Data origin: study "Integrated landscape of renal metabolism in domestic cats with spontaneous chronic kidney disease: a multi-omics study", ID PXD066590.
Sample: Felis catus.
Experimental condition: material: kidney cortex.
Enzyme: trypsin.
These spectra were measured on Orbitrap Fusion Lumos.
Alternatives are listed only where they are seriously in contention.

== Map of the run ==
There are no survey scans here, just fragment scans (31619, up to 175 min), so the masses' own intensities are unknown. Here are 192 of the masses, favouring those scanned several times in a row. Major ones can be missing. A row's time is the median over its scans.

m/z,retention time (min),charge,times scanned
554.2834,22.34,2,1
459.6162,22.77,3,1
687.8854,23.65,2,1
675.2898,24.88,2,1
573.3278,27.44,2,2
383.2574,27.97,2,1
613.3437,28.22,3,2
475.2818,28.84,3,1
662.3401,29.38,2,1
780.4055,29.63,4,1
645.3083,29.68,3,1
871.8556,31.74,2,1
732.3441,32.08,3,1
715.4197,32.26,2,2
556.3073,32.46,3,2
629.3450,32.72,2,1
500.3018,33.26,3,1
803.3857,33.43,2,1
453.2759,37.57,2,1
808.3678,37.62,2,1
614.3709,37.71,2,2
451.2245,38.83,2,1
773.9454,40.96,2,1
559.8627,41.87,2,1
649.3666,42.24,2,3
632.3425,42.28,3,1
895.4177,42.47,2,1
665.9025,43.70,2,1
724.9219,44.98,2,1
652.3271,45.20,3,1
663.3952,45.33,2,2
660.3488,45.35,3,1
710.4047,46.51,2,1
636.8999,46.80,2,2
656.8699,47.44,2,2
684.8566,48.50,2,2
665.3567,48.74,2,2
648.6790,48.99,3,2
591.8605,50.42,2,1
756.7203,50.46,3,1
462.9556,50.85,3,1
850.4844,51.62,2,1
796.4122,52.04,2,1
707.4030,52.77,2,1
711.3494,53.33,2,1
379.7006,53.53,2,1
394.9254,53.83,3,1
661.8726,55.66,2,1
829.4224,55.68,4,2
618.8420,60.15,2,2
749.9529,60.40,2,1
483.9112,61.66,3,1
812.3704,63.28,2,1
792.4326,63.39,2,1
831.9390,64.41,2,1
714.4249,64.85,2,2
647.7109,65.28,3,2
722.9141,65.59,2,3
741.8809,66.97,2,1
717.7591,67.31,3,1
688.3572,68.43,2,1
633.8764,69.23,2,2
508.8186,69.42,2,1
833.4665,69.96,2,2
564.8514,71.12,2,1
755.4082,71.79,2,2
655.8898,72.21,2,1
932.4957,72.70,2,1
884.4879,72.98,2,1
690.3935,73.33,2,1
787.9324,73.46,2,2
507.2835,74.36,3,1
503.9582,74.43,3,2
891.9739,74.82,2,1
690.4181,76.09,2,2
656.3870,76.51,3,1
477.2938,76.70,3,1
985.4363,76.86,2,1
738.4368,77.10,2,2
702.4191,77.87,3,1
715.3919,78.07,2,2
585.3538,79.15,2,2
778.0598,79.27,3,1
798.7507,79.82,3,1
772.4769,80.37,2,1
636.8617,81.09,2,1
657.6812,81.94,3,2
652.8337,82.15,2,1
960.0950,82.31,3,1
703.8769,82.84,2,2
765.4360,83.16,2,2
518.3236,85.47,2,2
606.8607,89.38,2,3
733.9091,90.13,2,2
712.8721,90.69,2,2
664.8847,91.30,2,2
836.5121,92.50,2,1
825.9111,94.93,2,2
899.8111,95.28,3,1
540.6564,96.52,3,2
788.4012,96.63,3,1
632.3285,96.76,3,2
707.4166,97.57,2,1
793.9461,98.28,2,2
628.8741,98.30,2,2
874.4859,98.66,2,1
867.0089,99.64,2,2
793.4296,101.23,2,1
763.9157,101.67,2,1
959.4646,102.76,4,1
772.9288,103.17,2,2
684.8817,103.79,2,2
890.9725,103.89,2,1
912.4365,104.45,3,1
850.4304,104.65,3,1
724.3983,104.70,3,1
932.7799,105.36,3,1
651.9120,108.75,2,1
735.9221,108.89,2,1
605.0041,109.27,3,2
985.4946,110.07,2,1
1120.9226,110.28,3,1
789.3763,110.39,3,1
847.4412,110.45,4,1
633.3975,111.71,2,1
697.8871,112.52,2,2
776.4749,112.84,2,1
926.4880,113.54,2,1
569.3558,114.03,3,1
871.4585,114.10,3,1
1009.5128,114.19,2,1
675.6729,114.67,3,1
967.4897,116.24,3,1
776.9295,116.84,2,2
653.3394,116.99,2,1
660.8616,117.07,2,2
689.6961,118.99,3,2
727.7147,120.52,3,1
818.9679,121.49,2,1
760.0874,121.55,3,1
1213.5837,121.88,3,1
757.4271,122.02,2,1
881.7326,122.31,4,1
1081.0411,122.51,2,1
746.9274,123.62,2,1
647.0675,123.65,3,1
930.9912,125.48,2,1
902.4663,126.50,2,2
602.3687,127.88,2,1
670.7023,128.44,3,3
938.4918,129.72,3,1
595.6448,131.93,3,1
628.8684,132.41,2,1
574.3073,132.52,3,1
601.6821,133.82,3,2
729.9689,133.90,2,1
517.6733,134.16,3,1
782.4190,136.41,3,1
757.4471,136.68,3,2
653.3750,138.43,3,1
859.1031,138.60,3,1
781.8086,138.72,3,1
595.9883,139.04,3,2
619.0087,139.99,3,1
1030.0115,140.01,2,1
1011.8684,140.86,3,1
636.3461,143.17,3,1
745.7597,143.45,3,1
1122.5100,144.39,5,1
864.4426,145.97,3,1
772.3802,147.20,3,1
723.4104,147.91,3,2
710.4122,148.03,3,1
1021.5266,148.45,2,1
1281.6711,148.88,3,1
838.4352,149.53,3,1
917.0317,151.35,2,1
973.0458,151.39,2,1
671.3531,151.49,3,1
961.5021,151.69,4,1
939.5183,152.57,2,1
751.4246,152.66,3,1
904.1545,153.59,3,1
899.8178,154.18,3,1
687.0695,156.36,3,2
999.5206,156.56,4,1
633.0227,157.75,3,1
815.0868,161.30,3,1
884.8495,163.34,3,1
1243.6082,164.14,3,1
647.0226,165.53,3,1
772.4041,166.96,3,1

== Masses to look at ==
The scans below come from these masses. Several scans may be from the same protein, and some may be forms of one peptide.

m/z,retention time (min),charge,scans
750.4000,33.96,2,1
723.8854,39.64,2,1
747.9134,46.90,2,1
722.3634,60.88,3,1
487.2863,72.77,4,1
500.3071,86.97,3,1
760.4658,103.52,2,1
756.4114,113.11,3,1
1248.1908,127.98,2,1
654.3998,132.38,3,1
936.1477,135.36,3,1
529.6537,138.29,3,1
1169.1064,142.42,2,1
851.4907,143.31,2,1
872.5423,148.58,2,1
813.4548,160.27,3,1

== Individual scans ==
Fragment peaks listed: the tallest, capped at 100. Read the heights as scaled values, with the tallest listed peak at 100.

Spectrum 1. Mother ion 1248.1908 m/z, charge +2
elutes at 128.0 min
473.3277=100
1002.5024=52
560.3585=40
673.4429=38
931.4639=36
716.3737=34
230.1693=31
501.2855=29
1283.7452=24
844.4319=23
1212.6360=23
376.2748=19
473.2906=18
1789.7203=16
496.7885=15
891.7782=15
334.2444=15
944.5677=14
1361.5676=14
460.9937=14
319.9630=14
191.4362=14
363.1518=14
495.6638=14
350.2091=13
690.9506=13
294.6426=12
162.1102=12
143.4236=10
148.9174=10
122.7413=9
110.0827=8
Putative peptide: [TMT6plex]-AAESGAQSAPLPLEGVDISPK[TMT6plex] (0.99)
From: peptidylprolyl isomerase (FKBP4, A0ABI7Z705)
What each peak is:
ion	m/z
y2+	473.3277
b9+	1002.5024
y3+	560.3585
y4+	673.4429
b8+	931.4639
b6+	716.3737
whole tag	230.1693
b3+	501.2855
y10+	1283.7452
b7+	844.4319
b11+	1212.6360
y1+	376.2748
a3+	473.2906
y7+	944.5677

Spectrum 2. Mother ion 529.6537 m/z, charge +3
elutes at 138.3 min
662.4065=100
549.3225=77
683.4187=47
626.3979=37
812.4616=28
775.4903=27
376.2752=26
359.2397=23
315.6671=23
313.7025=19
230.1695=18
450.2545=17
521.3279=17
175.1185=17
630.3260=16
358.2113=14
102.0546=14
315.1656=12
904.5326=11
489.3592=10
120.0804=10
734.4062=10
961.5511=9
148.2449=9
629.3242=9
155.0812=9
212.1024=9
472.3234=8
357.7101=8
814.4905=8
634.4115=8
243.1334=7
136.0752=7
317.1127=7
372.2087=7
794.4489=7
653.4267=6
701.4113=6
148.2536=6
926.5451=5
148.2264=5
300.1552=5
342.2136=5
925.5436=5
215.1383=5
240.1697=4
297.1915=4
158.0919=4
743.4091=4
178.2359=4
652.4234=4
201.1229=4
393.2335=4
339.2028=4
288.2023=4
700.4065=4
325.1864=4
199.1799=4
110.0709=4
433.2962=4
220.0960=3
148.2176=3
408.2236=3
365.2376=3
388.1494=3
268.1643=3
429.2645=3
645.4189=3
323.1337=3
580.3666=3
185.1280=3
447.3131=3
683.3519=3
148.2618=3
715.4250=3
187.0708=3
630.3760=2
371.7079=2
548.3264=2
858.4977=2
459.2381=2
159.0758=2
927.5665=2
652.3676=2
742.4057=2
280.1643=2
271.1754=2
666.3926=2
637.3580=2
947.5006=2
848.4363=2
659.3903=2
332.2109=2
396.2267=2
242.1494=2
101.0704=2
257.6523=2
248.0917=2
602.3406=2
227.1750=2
Putative peptide: [TMT6plex]-YGVLLEGPGIALR (0.99)
From: Thioredoxin-dependent peroxide reductase, mitochondrial (PRDX3, A0ABI7WRS3)
What each peak is:
ion	m/z
b4+	662.4065
b3+	549.3225
y7+	683.4187
y6+	626.3979
y8+	812.4616
b5+	775.4903
y3+	359.2397
y6++	313.7025
whole tag	230.1695
b2+	450.2545
a3+	521.3279
y1+	175.1185
E immonium	102.0546
b6+	904.5326
b7+	961.5511
internal GP	155.0812
internal GPG	212.1024
y4+	472.3234
a4+	634.4115
internal LE	243.1334
Y immonium	136.0752
y8-H2O+	794.4489
y9+ M+1	926.5451
internal LEG	300.1552
y7++	342.2136
y9+	925.5436
internal LE-CO	215.1383
y1-NH3+	158.0919
b1+	393.2335
internal PGIA	339.2028
y2+	288.2023
internal GPGI	325.1864
internal LL-CO	199.1799
a1+	365.2376
internal PGI	268.1643
internal IA	185.1280
internal EG	187.0708
internal EG-CO	159.0758
y2-NH3+	271.1754
y7-NH3+	666.3926
internal GIA	242.1494
internal LL	227.1750

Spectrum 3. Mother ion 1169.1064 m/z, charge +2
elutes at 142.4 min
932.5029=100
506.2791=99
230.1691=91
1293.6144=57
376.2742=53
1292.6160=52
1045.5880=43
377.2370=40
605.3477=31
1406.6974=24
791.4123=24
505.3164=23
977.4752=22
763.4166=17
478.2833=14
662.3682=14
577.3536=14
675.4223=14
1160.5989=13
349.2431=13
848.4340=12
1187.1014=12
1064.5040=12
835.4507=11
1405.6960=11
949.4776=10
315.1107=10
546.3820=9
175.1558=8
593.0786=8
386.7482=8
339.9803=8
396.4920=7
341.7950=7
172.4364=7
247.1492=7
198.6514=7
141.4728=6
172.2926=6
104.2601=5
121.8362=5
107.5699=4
Putative peptide: [TMT6plex]-FEVGEGESLDLPC[Carbamidomethyl]GLEK[TMT6plex] (0.99)
From: peptidylprolyl isomerase (FKBP4, A0ABI7Z705)
What each peak is:
ion	m/z
y6+	932.5029
b2+	506.2791
whole tag	230.1691
b10+ M+1	1293.6144
y1+	376.2742
b10+	1292.6160
y7+	1045.5880
b1+	377.2370
b3+	605.3477
b5+	791.4123
y2+	505.3164
b7+	977.4752
a5+	763.4166
a2+	478.2833
b4+	662.3682
a3+	577.3536
y4+	675.4223
a1+	349.2431
b6+	848.4340
b8+	1064.5040
y5+	835.4507
b11+	1405.6960
a7+	949.4776
internal PC[Carbamidomethyl]G	315.1107

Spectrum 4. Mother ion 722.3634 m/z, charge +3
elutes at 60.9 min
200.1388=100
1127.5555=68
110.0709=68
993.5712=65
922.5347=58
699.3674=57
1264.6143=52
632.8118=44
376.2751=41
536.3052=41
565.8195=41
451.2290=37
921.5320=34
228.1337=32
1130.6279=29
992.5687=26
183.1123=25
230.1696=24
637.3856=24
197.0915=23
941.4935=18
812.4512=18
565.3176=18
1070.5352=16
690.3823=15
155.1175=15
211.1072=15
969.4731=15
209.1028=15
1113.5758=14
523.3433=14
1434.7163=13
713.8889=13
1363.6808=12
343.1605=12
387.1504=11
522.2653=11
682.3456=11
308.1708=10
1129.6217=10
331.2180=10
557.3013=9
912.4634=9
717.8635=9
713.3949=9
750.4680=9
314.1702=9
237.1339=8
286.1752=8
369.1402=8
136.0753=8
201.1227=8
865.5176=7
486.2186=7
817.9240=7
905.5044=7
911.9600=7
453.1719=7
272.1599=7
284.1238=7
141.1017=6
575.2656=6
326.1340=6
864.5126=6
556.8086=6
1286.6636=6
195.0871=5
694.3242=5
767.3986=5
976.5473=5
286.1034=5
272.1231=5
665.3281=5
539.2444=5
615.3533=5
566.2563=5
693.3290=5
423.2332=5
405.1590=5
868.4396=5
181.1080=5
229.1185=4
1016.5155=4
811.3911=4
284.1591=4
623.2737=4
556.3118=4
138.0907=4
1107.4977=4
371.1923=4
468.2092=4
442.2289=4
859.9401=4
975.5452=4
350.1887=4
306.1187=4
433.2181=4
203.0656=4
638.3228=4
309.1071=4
Putative peptide: none found

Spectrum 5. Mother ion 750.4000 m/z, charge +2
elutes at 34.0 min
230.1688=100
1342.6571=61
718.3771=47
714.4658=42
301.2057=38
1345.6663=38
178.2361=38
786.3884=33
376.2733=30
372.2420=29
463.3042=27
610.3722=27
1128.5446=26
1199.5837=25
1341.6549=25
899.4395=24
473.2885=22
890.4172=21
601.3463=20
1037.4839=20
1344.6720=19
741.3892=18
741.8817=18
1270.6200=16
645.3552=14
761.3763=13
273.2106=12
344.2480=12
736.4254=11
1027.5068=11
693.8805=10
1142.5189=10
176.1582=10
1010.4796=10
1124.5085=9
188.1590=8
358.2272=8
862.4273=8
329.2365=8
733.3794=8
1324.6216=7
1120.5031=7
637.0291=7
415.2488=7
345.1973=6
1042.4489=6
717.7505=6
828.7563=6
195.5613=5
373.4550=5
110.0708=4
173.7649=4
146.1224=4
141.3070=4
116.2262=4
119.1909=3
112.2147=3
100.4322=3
Putative peptide: [TMT6plex]-AATQC[Carbamidomethyl]EFSK[TMT6plex] (0.99)
From: DCN1-like protein (DCUN1D1, A0ABI7YZC9)
What each peak is:
ion	m/z
whole tag	230.1688
b1+	301.2057
y1+	376.2733
b2+	372.2420
y2+	463.3042
y3+	610.3722
y7+	1128.5446
y8+	1199.5837
y5+	899.4395
b3+	473.2885
b6+	890.4172
b4+	601.3463
b7+	1037.4839
precursor-H2O++	741.3892
precursor-NH3++	741.8817
b5+	761.3763
a1+	273.2106
a2+	344.2480
y6+	1027.5068
y6-NH3+	1010.4796
b8+	1124.5085
a6+	862.4273
a5+	733.3794

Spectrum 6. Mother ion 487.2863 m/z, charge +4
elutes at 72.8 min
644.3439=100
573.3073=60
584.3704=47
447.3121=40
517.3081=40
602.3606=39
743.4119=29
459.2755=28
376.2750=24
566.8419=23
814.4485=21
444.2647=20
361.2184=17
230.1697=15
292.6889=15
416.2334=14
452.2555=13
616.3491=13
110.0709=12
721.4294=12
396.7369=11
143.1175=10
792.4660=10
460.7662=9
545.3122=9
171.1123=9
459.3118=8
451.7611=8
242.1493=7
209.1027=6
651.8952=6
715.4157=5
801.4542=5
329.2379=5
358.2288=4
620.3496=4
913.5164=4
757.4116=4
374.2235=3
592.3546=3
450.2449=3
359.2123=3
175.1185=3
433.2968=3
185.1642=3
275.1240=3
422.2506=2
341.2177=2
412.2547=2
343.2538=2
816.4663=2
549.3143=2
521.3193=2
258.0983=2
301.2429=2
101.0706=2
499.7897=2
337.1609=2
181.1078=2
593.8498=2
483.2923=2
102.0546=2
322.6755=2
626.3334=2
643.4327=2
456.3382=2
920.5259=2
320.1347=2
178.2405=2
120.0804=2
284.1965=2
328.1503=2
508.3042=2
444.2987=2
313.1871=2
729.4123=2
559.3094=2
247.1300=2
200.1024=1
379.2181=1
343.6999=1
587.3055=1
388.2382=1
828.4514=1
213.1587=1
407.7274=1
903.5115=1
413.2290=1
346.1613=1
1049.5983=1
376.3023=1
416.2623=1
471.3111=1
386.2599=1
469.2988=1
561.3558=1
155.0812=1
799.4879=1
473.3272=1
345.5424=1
Putative peptide: [TMT6plex]-VDEAVAVLQAHHAK[TMT6plex] (0.99)
From: a variant or close relative of Polyadenylate-binding protein (PABPC1, A0ABI7ZEA1)
What each peak is:
ion	m/z
b4+	644.3439
b3+	573.3073
y3+	584.3704
y2+	447.3121
y7++	517.3081
y9++	602.3606
b5+	743.4119
y1+	376.2750
y8++	566.8419
b6+	814.4485
b2+	444.2647
y4++	361.2184
whole tag	230.1697
y3++	292.6889
y6-NH3++	452.2555
a4+	616.3491
H immonium	110.0709
y4+	721.4294
y5++	396.7369
internal AV-CO	143.1175
y5+	792.4660
y6++	460.7662
a3+	545.3122
internal AV	171.1123
internal LQ	242.1493
internal AH	209.1027
y10++	651.8952
a5+	715.4157
b1+	329.2379
b7+	913.5164
internal LQAH	450.2449
internal VL-CO	185.1642
internal HH	275.1240
internal VLQ	341.2177
internal AVLQ	412.2547
a1+	301.2429
Q immonium	101.0706
internal QAH	337.1609
internal AH-CO	181.1078
y9-NH3++	593.8498
E immonium	102.0546
b4-H2O+	626.3334
y6+	920.5259
internal AVL	284.1965
internal LQA	313.1871
internal HH-CO	247.1300
internal QA	200.1024
internal VL	213.1587
internal AHH	346.1613

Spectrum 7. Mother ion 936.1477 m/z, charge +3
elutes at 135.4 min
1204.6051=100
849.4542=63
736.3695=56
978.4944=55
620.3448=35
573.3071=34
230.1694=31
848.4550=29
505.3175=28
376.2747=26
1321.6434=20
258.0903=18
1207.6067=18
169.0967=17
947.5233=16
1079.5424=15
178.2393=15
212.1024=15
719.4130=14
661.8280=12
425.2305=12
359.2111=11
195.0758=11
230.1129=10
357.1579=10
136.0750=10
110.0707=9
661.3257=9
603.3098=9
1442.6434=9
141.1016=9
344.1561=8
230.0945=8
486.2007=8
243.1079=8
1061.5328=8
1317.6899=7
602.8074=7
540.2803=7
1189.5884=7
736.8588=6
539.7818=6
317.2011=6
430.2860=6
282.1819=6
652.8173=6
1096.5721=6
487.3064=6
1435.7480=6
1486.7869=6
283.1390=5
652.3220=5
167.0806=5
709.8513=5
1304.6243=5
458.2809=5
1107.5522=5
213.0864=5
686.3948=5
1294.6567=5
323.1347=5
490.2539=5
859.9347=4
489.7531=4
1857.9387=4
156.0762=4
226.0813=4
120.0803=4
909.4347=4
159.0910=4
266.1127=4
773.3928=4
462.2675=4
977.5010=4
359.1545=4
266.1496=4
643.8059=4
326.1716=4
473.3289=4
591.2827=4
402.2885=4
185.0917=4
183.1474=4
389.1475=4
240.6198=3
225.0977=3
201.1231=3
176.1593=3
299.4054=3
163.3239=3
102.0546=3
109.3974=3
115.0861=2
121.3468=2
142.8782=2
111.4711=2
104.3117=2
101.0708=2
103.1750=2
Putative peptide: [TMT6plex]-EVDYLETQNPALPC[Carbamidomethyl]VEVDEK[TMT6plex] (0.99)
From: Olfactomedin like 3 (OLFML3, A0ABI8ADT0)
What each peak is:
ion	m/z
y8+	1204.6051
b5+	849.4542
b4+	736.3695
b6+	978.4944
y3+	620.3448
b3+	573.3071
whole tag	230.1694
y5+	848.4550
y2+	505.3175
y1+	376.2747
b9+	1321.6434
internal PC[Carbamidomethyl]	258.0903
b8+	1207.6067
internal PA	169.0967
y6+	947.5233
b7+	1079.5424
internal NP	212.1024
y4+	719.4130
b1+	359.2111
internal TQ	230.1129
internal PC[Carbamidomethyl]V	357.1579
Y immonium	136.0750
y8++ M+1	603.3098
internal PA-CO	141.1016
internal TQN	344.1561
internal PC[Carbamidomethyl]-CO	230.0945
internal PC[Carbamidomethyl]VE	486.2007
internal QN	243.1079
b7-H2O+	1061.5328
y9+	1317.6899
y8++	602.8074
b8-H2O+	1189.5884
a2+	430.2860
internal PAL	282.1819
y2-H2O+	487.3064
internal NPA	283.1390
b9-NH3+	1304.6243
b2+	458.2809
y7+	1107.5522
internal ETQ	359.1545
internal C[Carbamidomethyl]VE	389.1475
E immonium	102.0546
Q immonium	101.0708

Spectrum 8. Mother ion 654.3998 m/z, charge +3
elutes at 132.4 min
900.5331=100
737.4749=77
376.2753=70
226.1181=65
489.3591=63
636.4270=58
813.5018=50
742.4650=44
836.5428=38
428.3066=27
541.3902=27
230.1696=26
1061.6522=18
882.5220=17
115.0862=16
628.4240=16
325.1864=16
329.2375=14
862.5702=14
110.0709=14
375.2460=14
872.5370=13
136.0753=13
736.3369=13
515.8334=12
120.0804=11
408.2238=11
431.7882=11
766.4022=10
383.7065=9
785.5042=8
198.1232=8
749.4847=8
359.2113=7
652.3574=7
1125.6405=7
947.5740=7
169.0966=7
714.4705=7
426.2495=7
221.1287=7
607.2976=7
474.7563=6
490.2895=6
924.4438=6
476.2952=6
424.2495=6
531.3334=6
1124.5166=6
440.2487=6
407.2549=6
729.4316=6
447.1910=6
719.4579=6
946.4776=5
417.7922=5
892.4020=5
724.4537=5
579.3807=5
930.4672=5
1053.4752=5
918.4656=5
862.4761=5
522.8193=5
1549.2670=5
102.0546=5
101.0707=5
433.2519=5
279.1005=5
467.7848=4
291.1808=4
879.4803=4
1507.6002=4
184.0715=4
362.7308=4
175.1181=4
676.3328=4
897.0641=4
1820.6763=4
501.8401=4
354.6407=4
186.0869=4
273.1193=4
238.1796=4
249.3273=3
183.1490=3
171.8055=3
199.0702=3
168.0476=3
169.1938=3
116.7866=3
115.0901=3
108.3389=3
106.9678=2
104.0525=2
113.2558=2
Putative peptide: [TMT6plex]-VVLSNASPQVTFLK[TMT6plex] (0.99)
From: Pyridine nucleotide-disulfide oxidoreductase domain-containing protein 2 (PYROXD2, A0ABI7YAR8)
What each peak is:
ion	m/z
b7+	900.5331
y4+	737.4749
y1+	376.2753
internal PQ	226.1181
y2+	489.3591
y3+	636.4270
b6+	813.5018
b5+	742.4650
y5+	836.5428
b2+	428.3066
b3+	541.3902
whole tag	230.1696
y7+	1061.6522
b7-H2O+	882.5220
b4+	628.4240
internal PQV	325.1864
b1+	329.2375
a7+	872.5370
F immonium	120.0804
a6+	785.5042
internal PQ-CO	198.1232
b9+	1125.6405
y6-NH3+	947.5740
a5+	714.4705
y7++	531.3334
y4-H2O+	719.4579
b5-H2O+	724.4537
y7-NH3++	522.8193
Q immonium	101.0707
internal NA	186.0869
internal SNA	273.1193

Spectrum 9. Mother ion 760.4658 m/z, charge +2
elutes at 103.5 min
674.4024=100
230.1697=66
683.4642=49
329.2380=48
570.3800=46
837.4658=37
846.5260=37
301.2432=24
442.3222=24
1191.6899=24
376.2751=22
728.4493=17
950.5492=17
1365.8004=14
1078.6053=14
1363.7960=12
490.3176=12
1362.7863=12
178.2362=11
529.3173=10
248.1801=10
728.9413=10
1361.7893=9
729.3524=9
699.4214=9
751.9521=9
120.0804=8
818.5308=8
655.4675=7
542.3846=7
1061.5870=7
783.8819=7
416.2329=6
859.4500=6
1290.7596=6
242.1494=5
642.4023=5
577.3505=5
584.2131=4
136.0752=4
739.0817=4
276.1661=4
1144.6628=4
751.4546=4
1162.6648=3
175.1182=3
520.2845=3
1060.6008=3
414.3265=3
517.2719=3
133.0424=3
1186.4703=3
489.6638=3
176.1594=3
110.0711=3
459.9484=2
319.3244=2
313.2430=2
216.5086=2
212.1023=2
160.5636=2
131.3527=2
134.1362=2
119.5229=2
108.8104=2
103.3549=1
Putative peptide: [TMT6plex]-VLQLYPSNK[TMT6plex] (0.99)
From: peptidylprolyl isomerase (FKBP4, A0ABI7Z705)
What each peak is:
ion	m/z
y4+	674.4024
whole tag	230.1697
b4+	683.4642
b1+	329.2380
b3+	570.3800
y5+	837.4658
b5+	846.5260
a1+	301.2432
b2+	442.3222
y8+	1191.6899
y1+	376.2751
y6+	950.5492
y7+	1078.6053
y2+	490.3176
precursor-NH3++	751.9521
a5+	818.5308
a4+	655.4675
a3+	542.3846
y7-NH3+	1061.5870
internal LQ	242.1494
y3+	577.3505
Y immonium	136.0752
b8+	1144.6628
precursor-H2O++	751.4546
y7-H2O+	1060.6008
a2+	414.3265

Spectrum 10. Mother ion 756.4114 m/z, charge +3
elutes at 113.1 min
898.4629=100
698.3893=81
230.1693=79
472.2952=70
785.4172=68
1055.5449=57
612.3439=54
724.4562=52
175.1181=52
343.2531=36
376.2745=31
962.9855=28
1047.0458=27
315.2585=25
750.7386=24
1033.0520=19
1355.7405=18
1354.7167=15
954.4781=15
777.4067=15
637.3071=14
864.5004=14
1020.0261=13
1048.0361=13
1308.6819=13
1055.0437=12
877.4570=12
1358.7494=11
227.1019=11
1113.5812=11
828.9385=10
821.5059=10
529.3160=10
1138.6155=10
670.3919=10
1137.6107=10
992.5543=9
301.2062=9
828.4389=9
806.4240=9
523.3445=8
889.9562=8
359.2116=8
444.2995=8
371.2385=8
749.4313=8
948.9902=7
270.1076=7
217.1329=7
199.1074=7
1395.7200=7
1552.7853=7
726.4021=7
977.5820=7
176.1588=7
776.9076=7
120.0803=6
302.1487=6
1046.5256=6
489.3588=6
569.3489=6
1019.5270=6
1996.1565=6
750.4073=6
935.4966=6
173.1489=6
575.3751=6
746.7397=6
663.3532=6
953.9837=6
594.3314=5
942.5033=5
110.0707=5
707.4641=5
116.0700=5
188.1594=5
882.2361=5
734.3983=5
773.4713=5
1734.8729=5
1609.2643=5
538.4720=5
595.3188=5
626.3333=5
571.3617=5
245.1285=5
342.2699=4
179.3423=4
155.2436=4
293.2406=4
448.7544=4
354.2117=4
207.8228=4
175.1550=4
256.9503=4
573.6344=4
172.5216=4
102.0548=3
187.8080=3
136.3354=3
Putative peptide: [TMT6plex]-IEPEPFGNC[Carbamidomethyl]LLRPGSPVR (0.99)
From: Glutathione synthetase (GSS, A0ABI8A8G0)
What each peak is:
ion	m/z
y16++	898.4629
b4+	698.3893
whole tag	230.1693
b2+	472.2952
y14++	785.4172
y6+	612.3439
y1+	175.1181
b1+	343.2531
y17++	962.9855
b17++	1047.0458
a1+	315.2585
precursor-NH3+++	750.7386
y17-NH3++	954.4781
y8-NH3+	864.5004
y12-NH3+	1308.6819
internal EP	227.1019
b8+	1113.5812
b12++ M+1	828.9385
y10-NH3+ M+1	1138.6155
a4+	670.3919
y10-NH3+	1137.6107
b12++	828.4389
y16-NH3++	889.9562
a2+	444.2995
y3+	371.2385
b15++	948.9902
internal PF-CO	217.1329
internal EP-CO	199.1074
y14-NH3+	1552.7853
y9-NH3+	977.5820
y14-NH3++	776.9076
F immonium	120.0803
internal PFG	302.1487
b3+	569.3489
precursor-H2O+++	750.4073
y12++	663.3532
y17-H2O++	953.9837
y6-H2O+	594.3314
b6+	942.5033
y6-NH3+	595.3188
y11-NH3++	626.3333
internal PF	245.1285
y3-NH3+	354.2117
E immonium	102.0548

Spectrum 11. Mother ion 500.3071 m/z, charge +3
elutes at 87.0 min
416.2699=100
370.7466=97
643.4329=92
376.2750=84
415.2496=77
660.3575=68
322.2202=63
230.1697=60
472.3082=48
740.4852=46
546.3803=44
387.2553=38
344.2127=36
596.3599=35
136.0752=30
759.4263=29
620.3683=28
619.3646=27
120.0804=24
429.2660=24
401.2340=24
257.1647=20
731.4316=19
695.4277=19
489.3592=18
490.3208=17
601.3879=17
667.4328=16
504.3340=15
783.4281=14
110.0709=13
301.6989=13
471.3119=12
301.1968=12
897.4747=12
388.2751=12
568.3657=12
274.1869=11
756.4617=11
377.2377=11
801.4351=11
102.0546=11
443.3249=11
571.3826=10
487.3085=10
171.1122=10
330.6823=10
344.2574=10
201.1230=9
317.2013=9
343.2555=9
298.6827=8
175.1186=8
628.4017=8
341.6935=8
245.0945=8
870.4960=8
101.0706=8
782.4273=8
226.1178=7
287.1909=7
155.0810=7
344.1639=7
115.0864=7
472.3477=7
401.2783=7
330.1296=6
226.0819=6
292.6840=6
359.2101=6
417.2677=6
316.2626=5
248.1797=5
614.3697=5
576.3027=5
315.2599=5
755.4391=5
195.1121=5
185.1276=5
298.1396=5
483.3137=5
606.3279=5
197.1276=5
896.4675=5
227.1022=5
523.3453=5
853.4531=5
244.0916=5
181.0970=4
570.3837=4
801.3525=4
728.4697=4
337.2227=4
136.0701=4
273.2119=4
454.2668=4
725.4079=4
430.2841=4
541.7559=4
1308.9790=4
Putative peptide: [TMT6plex]-SVPM[Oxidation]VPPGIK[TMT6plex] (0.99)
From: Lumican (LUM, A0ABI7X670)
What each peak is:
ion	m/z
b2+	416.2699
y5++	370.7466
y4+	643.4329
y1+	376.2750
b4+	660.3575
y4++	322.2202
whole tag	230.1697
y5+	740.4852
y3+	546.3803
b4-CH4SO+	596.3599
b5+	759.4263
a5+	731.4316
b5-CH4SO+	695.4277
y2+	489.3592
a2+	388.2751
b1+	317.2013
internal VPM[Oxidation]	344.1639

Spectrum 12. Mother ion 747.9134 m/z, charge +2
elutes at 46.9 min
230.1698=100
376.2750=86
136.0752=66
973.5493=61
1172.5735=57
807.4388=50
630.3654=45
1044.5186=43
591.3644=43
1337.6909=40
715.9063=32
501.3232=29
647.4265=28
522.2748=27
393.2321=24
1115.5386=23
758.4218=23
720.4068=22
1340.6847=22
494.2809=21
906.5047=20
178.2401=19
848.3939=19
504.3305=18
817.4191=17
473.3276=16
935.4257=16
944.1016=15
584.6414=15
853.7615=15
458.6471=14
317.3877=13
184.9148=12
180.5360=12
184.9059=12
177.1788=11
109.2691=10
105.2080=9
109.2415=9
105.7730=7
Putative peptide: [TMT6plex]-YEPNDSLAK[TMT6plex] (0.98)
From: 1-phosphatidylinositol 4,5-bisphosphate phosphodiesterase (PLCB1, A0ABI7X739)
What each peak is:
ion	m/z
whole tag	230.1698
y1+	376.2750
Y immonium	136.0752
y7+	973.5493
y4+	647.4265
b2+	522.2748
b1+	393.2321
a2+	494.2809
b5+	848.3939
b6+	935.4257
Probably mixed in: [TMT6plex]-TGIEQGNDAGYVSESQK[TMT6plex] (3+), giving b3+ 501.3232, y2+ 504.3305, y3+ 591.3644, b4+ 630.3654, y4+ 720.4068, b5+ 758.4218, y5+ 807.4388, y6+ 906.5047, b8+ 1044.5186, b10+ 1172.5735

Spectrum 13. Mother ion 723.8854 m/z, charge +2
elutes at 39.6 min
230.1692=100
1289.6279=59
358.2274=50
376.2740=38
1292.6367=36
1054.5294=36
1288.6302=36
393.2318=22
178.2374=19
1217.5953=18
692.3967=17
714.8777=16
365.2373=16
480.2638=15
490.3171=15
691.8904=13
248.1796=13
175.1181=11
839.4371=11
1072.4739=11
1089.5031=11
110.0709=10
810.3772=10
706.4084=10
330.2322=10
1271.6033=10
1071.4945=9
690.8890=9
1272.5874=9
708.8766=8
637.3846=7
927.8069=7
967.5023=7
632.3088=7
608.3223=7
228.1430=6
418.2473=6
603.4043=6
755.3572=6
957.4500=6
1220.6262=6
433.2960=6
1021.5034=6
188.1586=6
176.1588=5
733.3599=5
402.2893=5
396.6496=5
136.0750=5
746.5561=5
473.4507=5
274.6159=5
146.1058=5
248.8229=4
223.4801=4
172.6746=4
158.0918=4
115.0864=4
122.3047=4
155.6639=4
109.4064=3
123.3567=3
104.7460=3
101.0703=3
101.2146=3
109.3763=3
Putative peptide: [TMT6plex]-YSQDSFNK[TMT6plex] (0.99)
From: Ras-related protein Rab (A0ABI7XWM5)
What each peak is:
ion	m/z
whole tag	230.1692
y1+	376.2740
y7+	1054.5294
b1+	393.2318
precursor-H2O++	714.8777
a1+	365.2373
b2+	480.2638
y2+	490.3171
y5+	839.4371
b5+	810.3772
y4-H2O+	706.4084
b7+	1071.4945
y3+	637.3846
y6+	967.5023
b3+	608.3223
b6+	957.4500
Y immonium	136.0750
Q immonium	101.0703

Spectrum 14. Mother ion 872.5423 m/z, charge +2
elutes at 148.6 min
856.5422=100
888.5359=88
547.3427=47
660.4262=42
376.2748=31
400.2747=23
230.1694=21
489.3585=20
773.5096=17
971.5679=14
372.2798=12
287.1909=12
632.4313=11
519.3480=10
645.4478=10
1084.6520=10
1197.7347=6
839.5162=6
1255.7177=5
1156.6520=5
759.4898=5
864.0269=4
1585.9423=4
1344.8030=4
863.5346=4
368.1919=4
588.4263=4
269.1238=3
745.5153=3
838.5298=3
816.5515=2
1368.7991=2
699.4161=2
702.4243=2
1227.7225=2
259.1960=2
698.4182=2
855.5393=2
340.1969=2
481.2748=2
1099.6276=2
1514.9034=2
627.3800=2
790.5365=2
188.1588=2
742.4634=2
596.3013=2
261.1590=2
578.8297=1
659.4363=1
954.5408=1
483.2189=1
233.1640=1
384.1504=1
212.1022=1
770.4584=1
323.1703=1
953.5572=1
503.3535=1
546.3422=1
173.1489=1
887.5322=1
Putative peptide: [TMT6plex]-GLFIIDPNGVIK[TMT6plex] (0.99)
From: Thioredoxin-dependent peroxide reductase, mitochondrial (PRDX3, A0ABI7WRS3)
What each peak is:
ion	m/z
y6+	856.5422
b6+	888.5359
b3+	547.3427
b4+	660.4262
y1+	376.2748
b2+	400.2747
whole tag	230.1694
y2+	489.3585
b5+	773.5096
y7+	971.5679
a2+	372.2798
b1+	287.1909
a4+	632.4313
a3+	519.3480
y4+	645.4478
y8+	1084.6520
y9+	1197.7347
y6-NH3+	839.5162
b10+	1255.7177
b9+	1156.6520
y5+	759.4898
precursor-NH3++	864.0269
y10+	1344.8030
precursor-H2O++	863.5346
internal PNGV	368.1919
y3+	588.4263
internal PNG	269.1238
a5+	745.5153
b11+	1368.7991
a10+	1227.7225
a1+	259.1960
internal PNGVI	481.2748
b8+	1099.6276
y5-NH3+	742.4634
internal LF	261.1590
y7-NH3+	954.5408
internal LF-CO	233.1640
internal DPNG	384.1504
internal PN	212.1022
y7-H2O+	953.5572

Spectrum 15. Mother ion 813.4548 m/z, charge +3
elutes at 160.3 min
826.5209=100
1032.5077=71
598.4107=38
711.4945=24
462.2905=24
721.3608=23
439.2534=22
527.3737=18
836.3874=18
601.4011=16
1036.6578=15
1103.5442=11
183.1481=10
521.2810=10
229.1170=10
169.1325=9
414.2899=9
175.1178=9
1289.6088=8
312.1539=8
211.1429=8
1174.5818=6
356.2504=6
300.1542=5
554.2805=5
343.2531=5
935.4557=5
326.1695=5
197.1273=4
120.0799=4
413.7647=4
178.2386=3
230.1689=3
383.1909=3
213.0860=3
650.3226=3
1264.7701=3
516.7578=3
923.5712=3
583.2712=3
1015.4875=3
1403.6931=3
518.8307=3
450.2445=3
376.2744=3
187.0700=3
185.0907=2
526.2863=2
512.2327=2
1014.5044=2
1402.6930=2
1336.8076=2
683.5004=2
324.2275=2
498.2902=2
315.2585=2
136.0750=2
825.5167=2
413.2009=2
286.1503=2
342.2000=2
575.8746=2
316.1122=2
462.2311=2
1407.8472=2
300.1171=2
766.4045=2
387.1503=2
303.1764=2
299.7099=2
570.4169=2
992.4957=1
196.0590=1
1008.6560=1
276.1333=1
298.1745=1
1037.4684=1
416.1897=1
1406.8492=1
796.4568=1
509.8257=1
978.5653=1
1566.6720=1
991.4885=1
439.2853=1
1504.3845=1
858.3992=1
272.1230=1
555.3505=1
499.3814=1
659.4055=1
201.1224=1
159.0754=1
Putative peptide: [TMT6plex]-LALAIDPLLDAAPVDAEAFQR (0.99)
From: Pyridine nucleotide-disulfide oxidoreductase domain-containing protein 2 (PYROXD2, A0ABI7YAR8)
What each peak is:
ion	m/z
b6+	826.5209
y9+	1032.5077
b4+	598.4107
b5+	711.4945
y6+	721.3608
internal IDPL	439.2534
b3+	527.3737
y7+	836.3874
b8+	1036.6578
y10+	1103.5442
internal PL-CO	183.1481
y4+	521.2810
internal ID	229.1170
internal PV-CO	169.1325
b2+	414.2899
y1+	175.1178
y12+	1289.6088
internal PVD	312.1539
internal PL	211.1429
y11+	1174.5818
internal AID	300.1542
b1+	343.2531
y8+	935.4557
internal IDP	326.1695
internal PV	197.1273
F immonium	120.0799
whole tag	230.1689
internal APVD	383.1909
internal DP	213.0860
y5+	650.3226
b10+	1264.7701
y9++	516.7578
b7+	923.5712
internal PVDAEA	583.2712
y9-NH3+	1015.4875
y13+ M+1	1403.6931
y3+	450.2445
internal DA	187.0700
internal DP-CO	185.0907
internal PVDAE	512.2327
y9-H2O+	1014.5044
y13+	1402.6930
a5+	683.5004
internal PLL	324.2275
a1+	315.2585
y2-NH3+	286.1503
internal LLD	342.2000
internal DAE	316.1122
b12+ M+1	1407.8472
internal DAEA	387.1503
y2+	303.1764
a4+	570.4169
a8+	1008.6560
internal FQ	276.1333
b12+	1406.8492
internal AEA	272.1230
a3+	499.3814
internal ID-CO	201.1224
internal DA-CO	159.0754

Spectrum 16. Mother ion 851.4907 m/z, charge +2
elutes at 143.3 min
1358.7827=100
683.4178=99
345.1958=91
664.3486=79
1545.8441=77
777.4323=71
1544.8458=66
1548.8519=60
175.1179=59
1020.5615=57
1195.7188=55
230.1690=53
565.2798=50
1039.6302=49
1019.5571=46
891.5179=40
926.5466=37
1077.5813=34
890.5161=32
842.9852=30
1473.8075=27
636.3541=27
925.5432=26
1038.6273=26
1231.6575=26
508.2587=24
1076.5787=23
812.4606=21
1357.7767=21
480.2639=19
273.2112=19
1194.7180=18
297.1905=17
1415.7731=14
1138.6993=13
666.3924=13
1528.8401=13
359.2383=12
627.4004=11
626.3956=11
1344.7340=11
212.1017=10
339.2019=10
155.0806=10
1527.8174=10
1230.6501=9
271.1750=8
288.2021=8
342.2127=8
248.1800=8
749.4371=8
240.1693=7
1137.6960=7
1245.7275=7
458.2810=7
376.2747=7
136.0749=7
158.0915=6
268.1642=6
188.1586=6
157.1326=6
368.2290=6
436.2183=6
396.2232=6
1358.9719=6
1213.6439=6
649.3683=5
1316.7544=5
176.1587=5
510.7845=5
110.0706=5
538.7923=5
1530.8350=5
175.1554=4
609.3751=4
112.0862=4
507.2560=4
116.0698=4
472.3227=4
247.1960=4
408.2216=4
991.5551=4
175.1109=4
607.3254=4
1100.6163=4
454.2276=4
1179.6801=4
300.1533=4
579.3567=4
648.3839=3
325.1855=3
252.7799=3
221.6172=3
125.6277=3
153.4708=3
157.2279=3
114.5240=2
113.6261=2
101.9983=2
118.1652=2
Relative to scan 2, the neutral mass is about 115.03 Da heavier. Recurring here: that scan's y2+, y3+, y4+, y6+, y7+, y7++, y8+ and y9+. Moved by the same mass: that scan's b1+ to 508.2587 (b2+ here), b2+ to 565.2798 (b3+ here), b3+ to 664.3486 (b4+ here), b4+ to 777.4323 (b5+ here), b5+ to 890.5161 (b6+ here).
Putative peptide: [TMT6plex]-DYGVLLEGPGIALR (0.99)
From: Thioredoxin-dependent peroxide reductase, mitochondrial (PRDX3, A0ABI7WRS3)
What each peak is:
ion	m/z
y7+	683.4178
b1+	345.1958
b4+	664.3486
b5+	777.4323
y1+	175.1179
b7+ M+1	1020.5615
whole tag	230.1690
b3+	565.2798
b7+	1019.5571
b6+	890.5161
a4+	636.3541
y9+	925.5432
y10+	1038.6273
b2+	508.2587
b8+	1076.5787
y8+	812.4606
y13+	1357.7767
a2+	480.2639
y12+	1194.7180
y7-NH3+	666.3924
y3+	359.2383
y6+	626.3956
internal GPG	212.1017
internal PGIA	339.2019
internal GP	155.0806
b10+	1230.6501
y2-NH3+	271.1750
y2+	288.2021
y7++	342.2127
a5+	749.4371
y11+	1137.6960
Y immonium	136.0749
y1-NH3+	158.0915
internal PGI	268.1642
y6-NH3+	609.3751
R-NH3 immonium	112.0862
y4+	472.3227
internal LEG	300.1533
internal GPGI	325.1855

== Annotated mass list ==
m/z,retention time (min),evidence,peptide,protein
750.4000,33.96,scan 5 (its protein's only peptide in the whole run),[TMT6plex]-AATQC[Carbamidomethyl]EFSK[TMT6plex],DCUN1D1 (rests on one peptide)
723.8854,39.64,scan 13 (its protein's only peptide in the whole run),[TMT6plex]-YSQDSFNK[TMT6plex],Ras-related protein Rab (A0ABI7XWM5) (rests on one peptide)
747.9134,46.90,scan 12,[TMT6plex]-YEPNDSLAK[TMT6plex],PLCB1
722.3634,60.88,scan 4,unknown,-
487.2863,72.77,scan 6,[TMT6plex]-VDEAVAVLQAHHAK[TMT6plex],a variant or close relative of PABPC1
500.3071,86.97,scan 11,[TMT6plex]-SVPM[Oxidation]VPPGIK[TMT6plex],LUM
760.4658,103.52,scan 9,[TMT6plex]-VLQLYPSNK[TMT6plex],FKBP4
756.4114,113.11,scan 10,[TMT6plex]-IEPEPFGNC[Carbamidomethyl]LLRPGSPVR,GSS
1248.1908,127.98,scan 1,[TMT6plex]-AAESGAQSAPLPLEGVDISPK[TMT6plex],FKBP4
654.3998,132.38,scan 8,[TMT6plex]-VVLSNASPQVTFLK[TMT6plex],PYROXD2
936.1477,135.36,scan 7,[TMT6plex]-EVDYLETQNPALPC[Carbamidomethyl]VEVDEK[TMT6plex],OLFML3
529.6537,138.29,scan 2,[TMT6plex]-YGVLLEGPGIALR,PRDX3
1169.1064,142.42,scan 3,[TMT6plex]-FEVGEGESLDLPC[Carbamidomethyl]GLEK[TMT6plex],FKBP4
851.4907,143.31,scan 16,[TMT6plex]-DYGVLLEGPGIALR,PRDX3
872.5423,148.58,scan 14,[TMT6plex]-GLFIIDPNGVIK[TMT6plex],PRDX3
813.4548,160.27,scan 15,[TMT6plex]-LALAIDPLLDAAPVDAEAFQR,PYROXD2

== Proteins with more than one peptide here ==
- Scans 1, 3 and 9: 3 peptides of peptidylprolyl isomerase (FKBP4, A0ABI7Z705). These scans cover residues 8-28, 190-206 and 379-387 of its 464 residues.
- Scans 2, 14 and 16: 3 peptides of Thioredoxin-dependent peroxide reductase, mitochondrial (PRDX3, A0ABI7WRS3). These scans cover residues 172-197 of its 257 residues.
- Scans 8 and 15: 2 peptides of Pyridine nucleotide-disulfide oxidoreductase domain-containing protein 2 (PYROXD2, A0ABI7YAR8). These scans cover residues 169-189 and 337-350 of its 581 residues.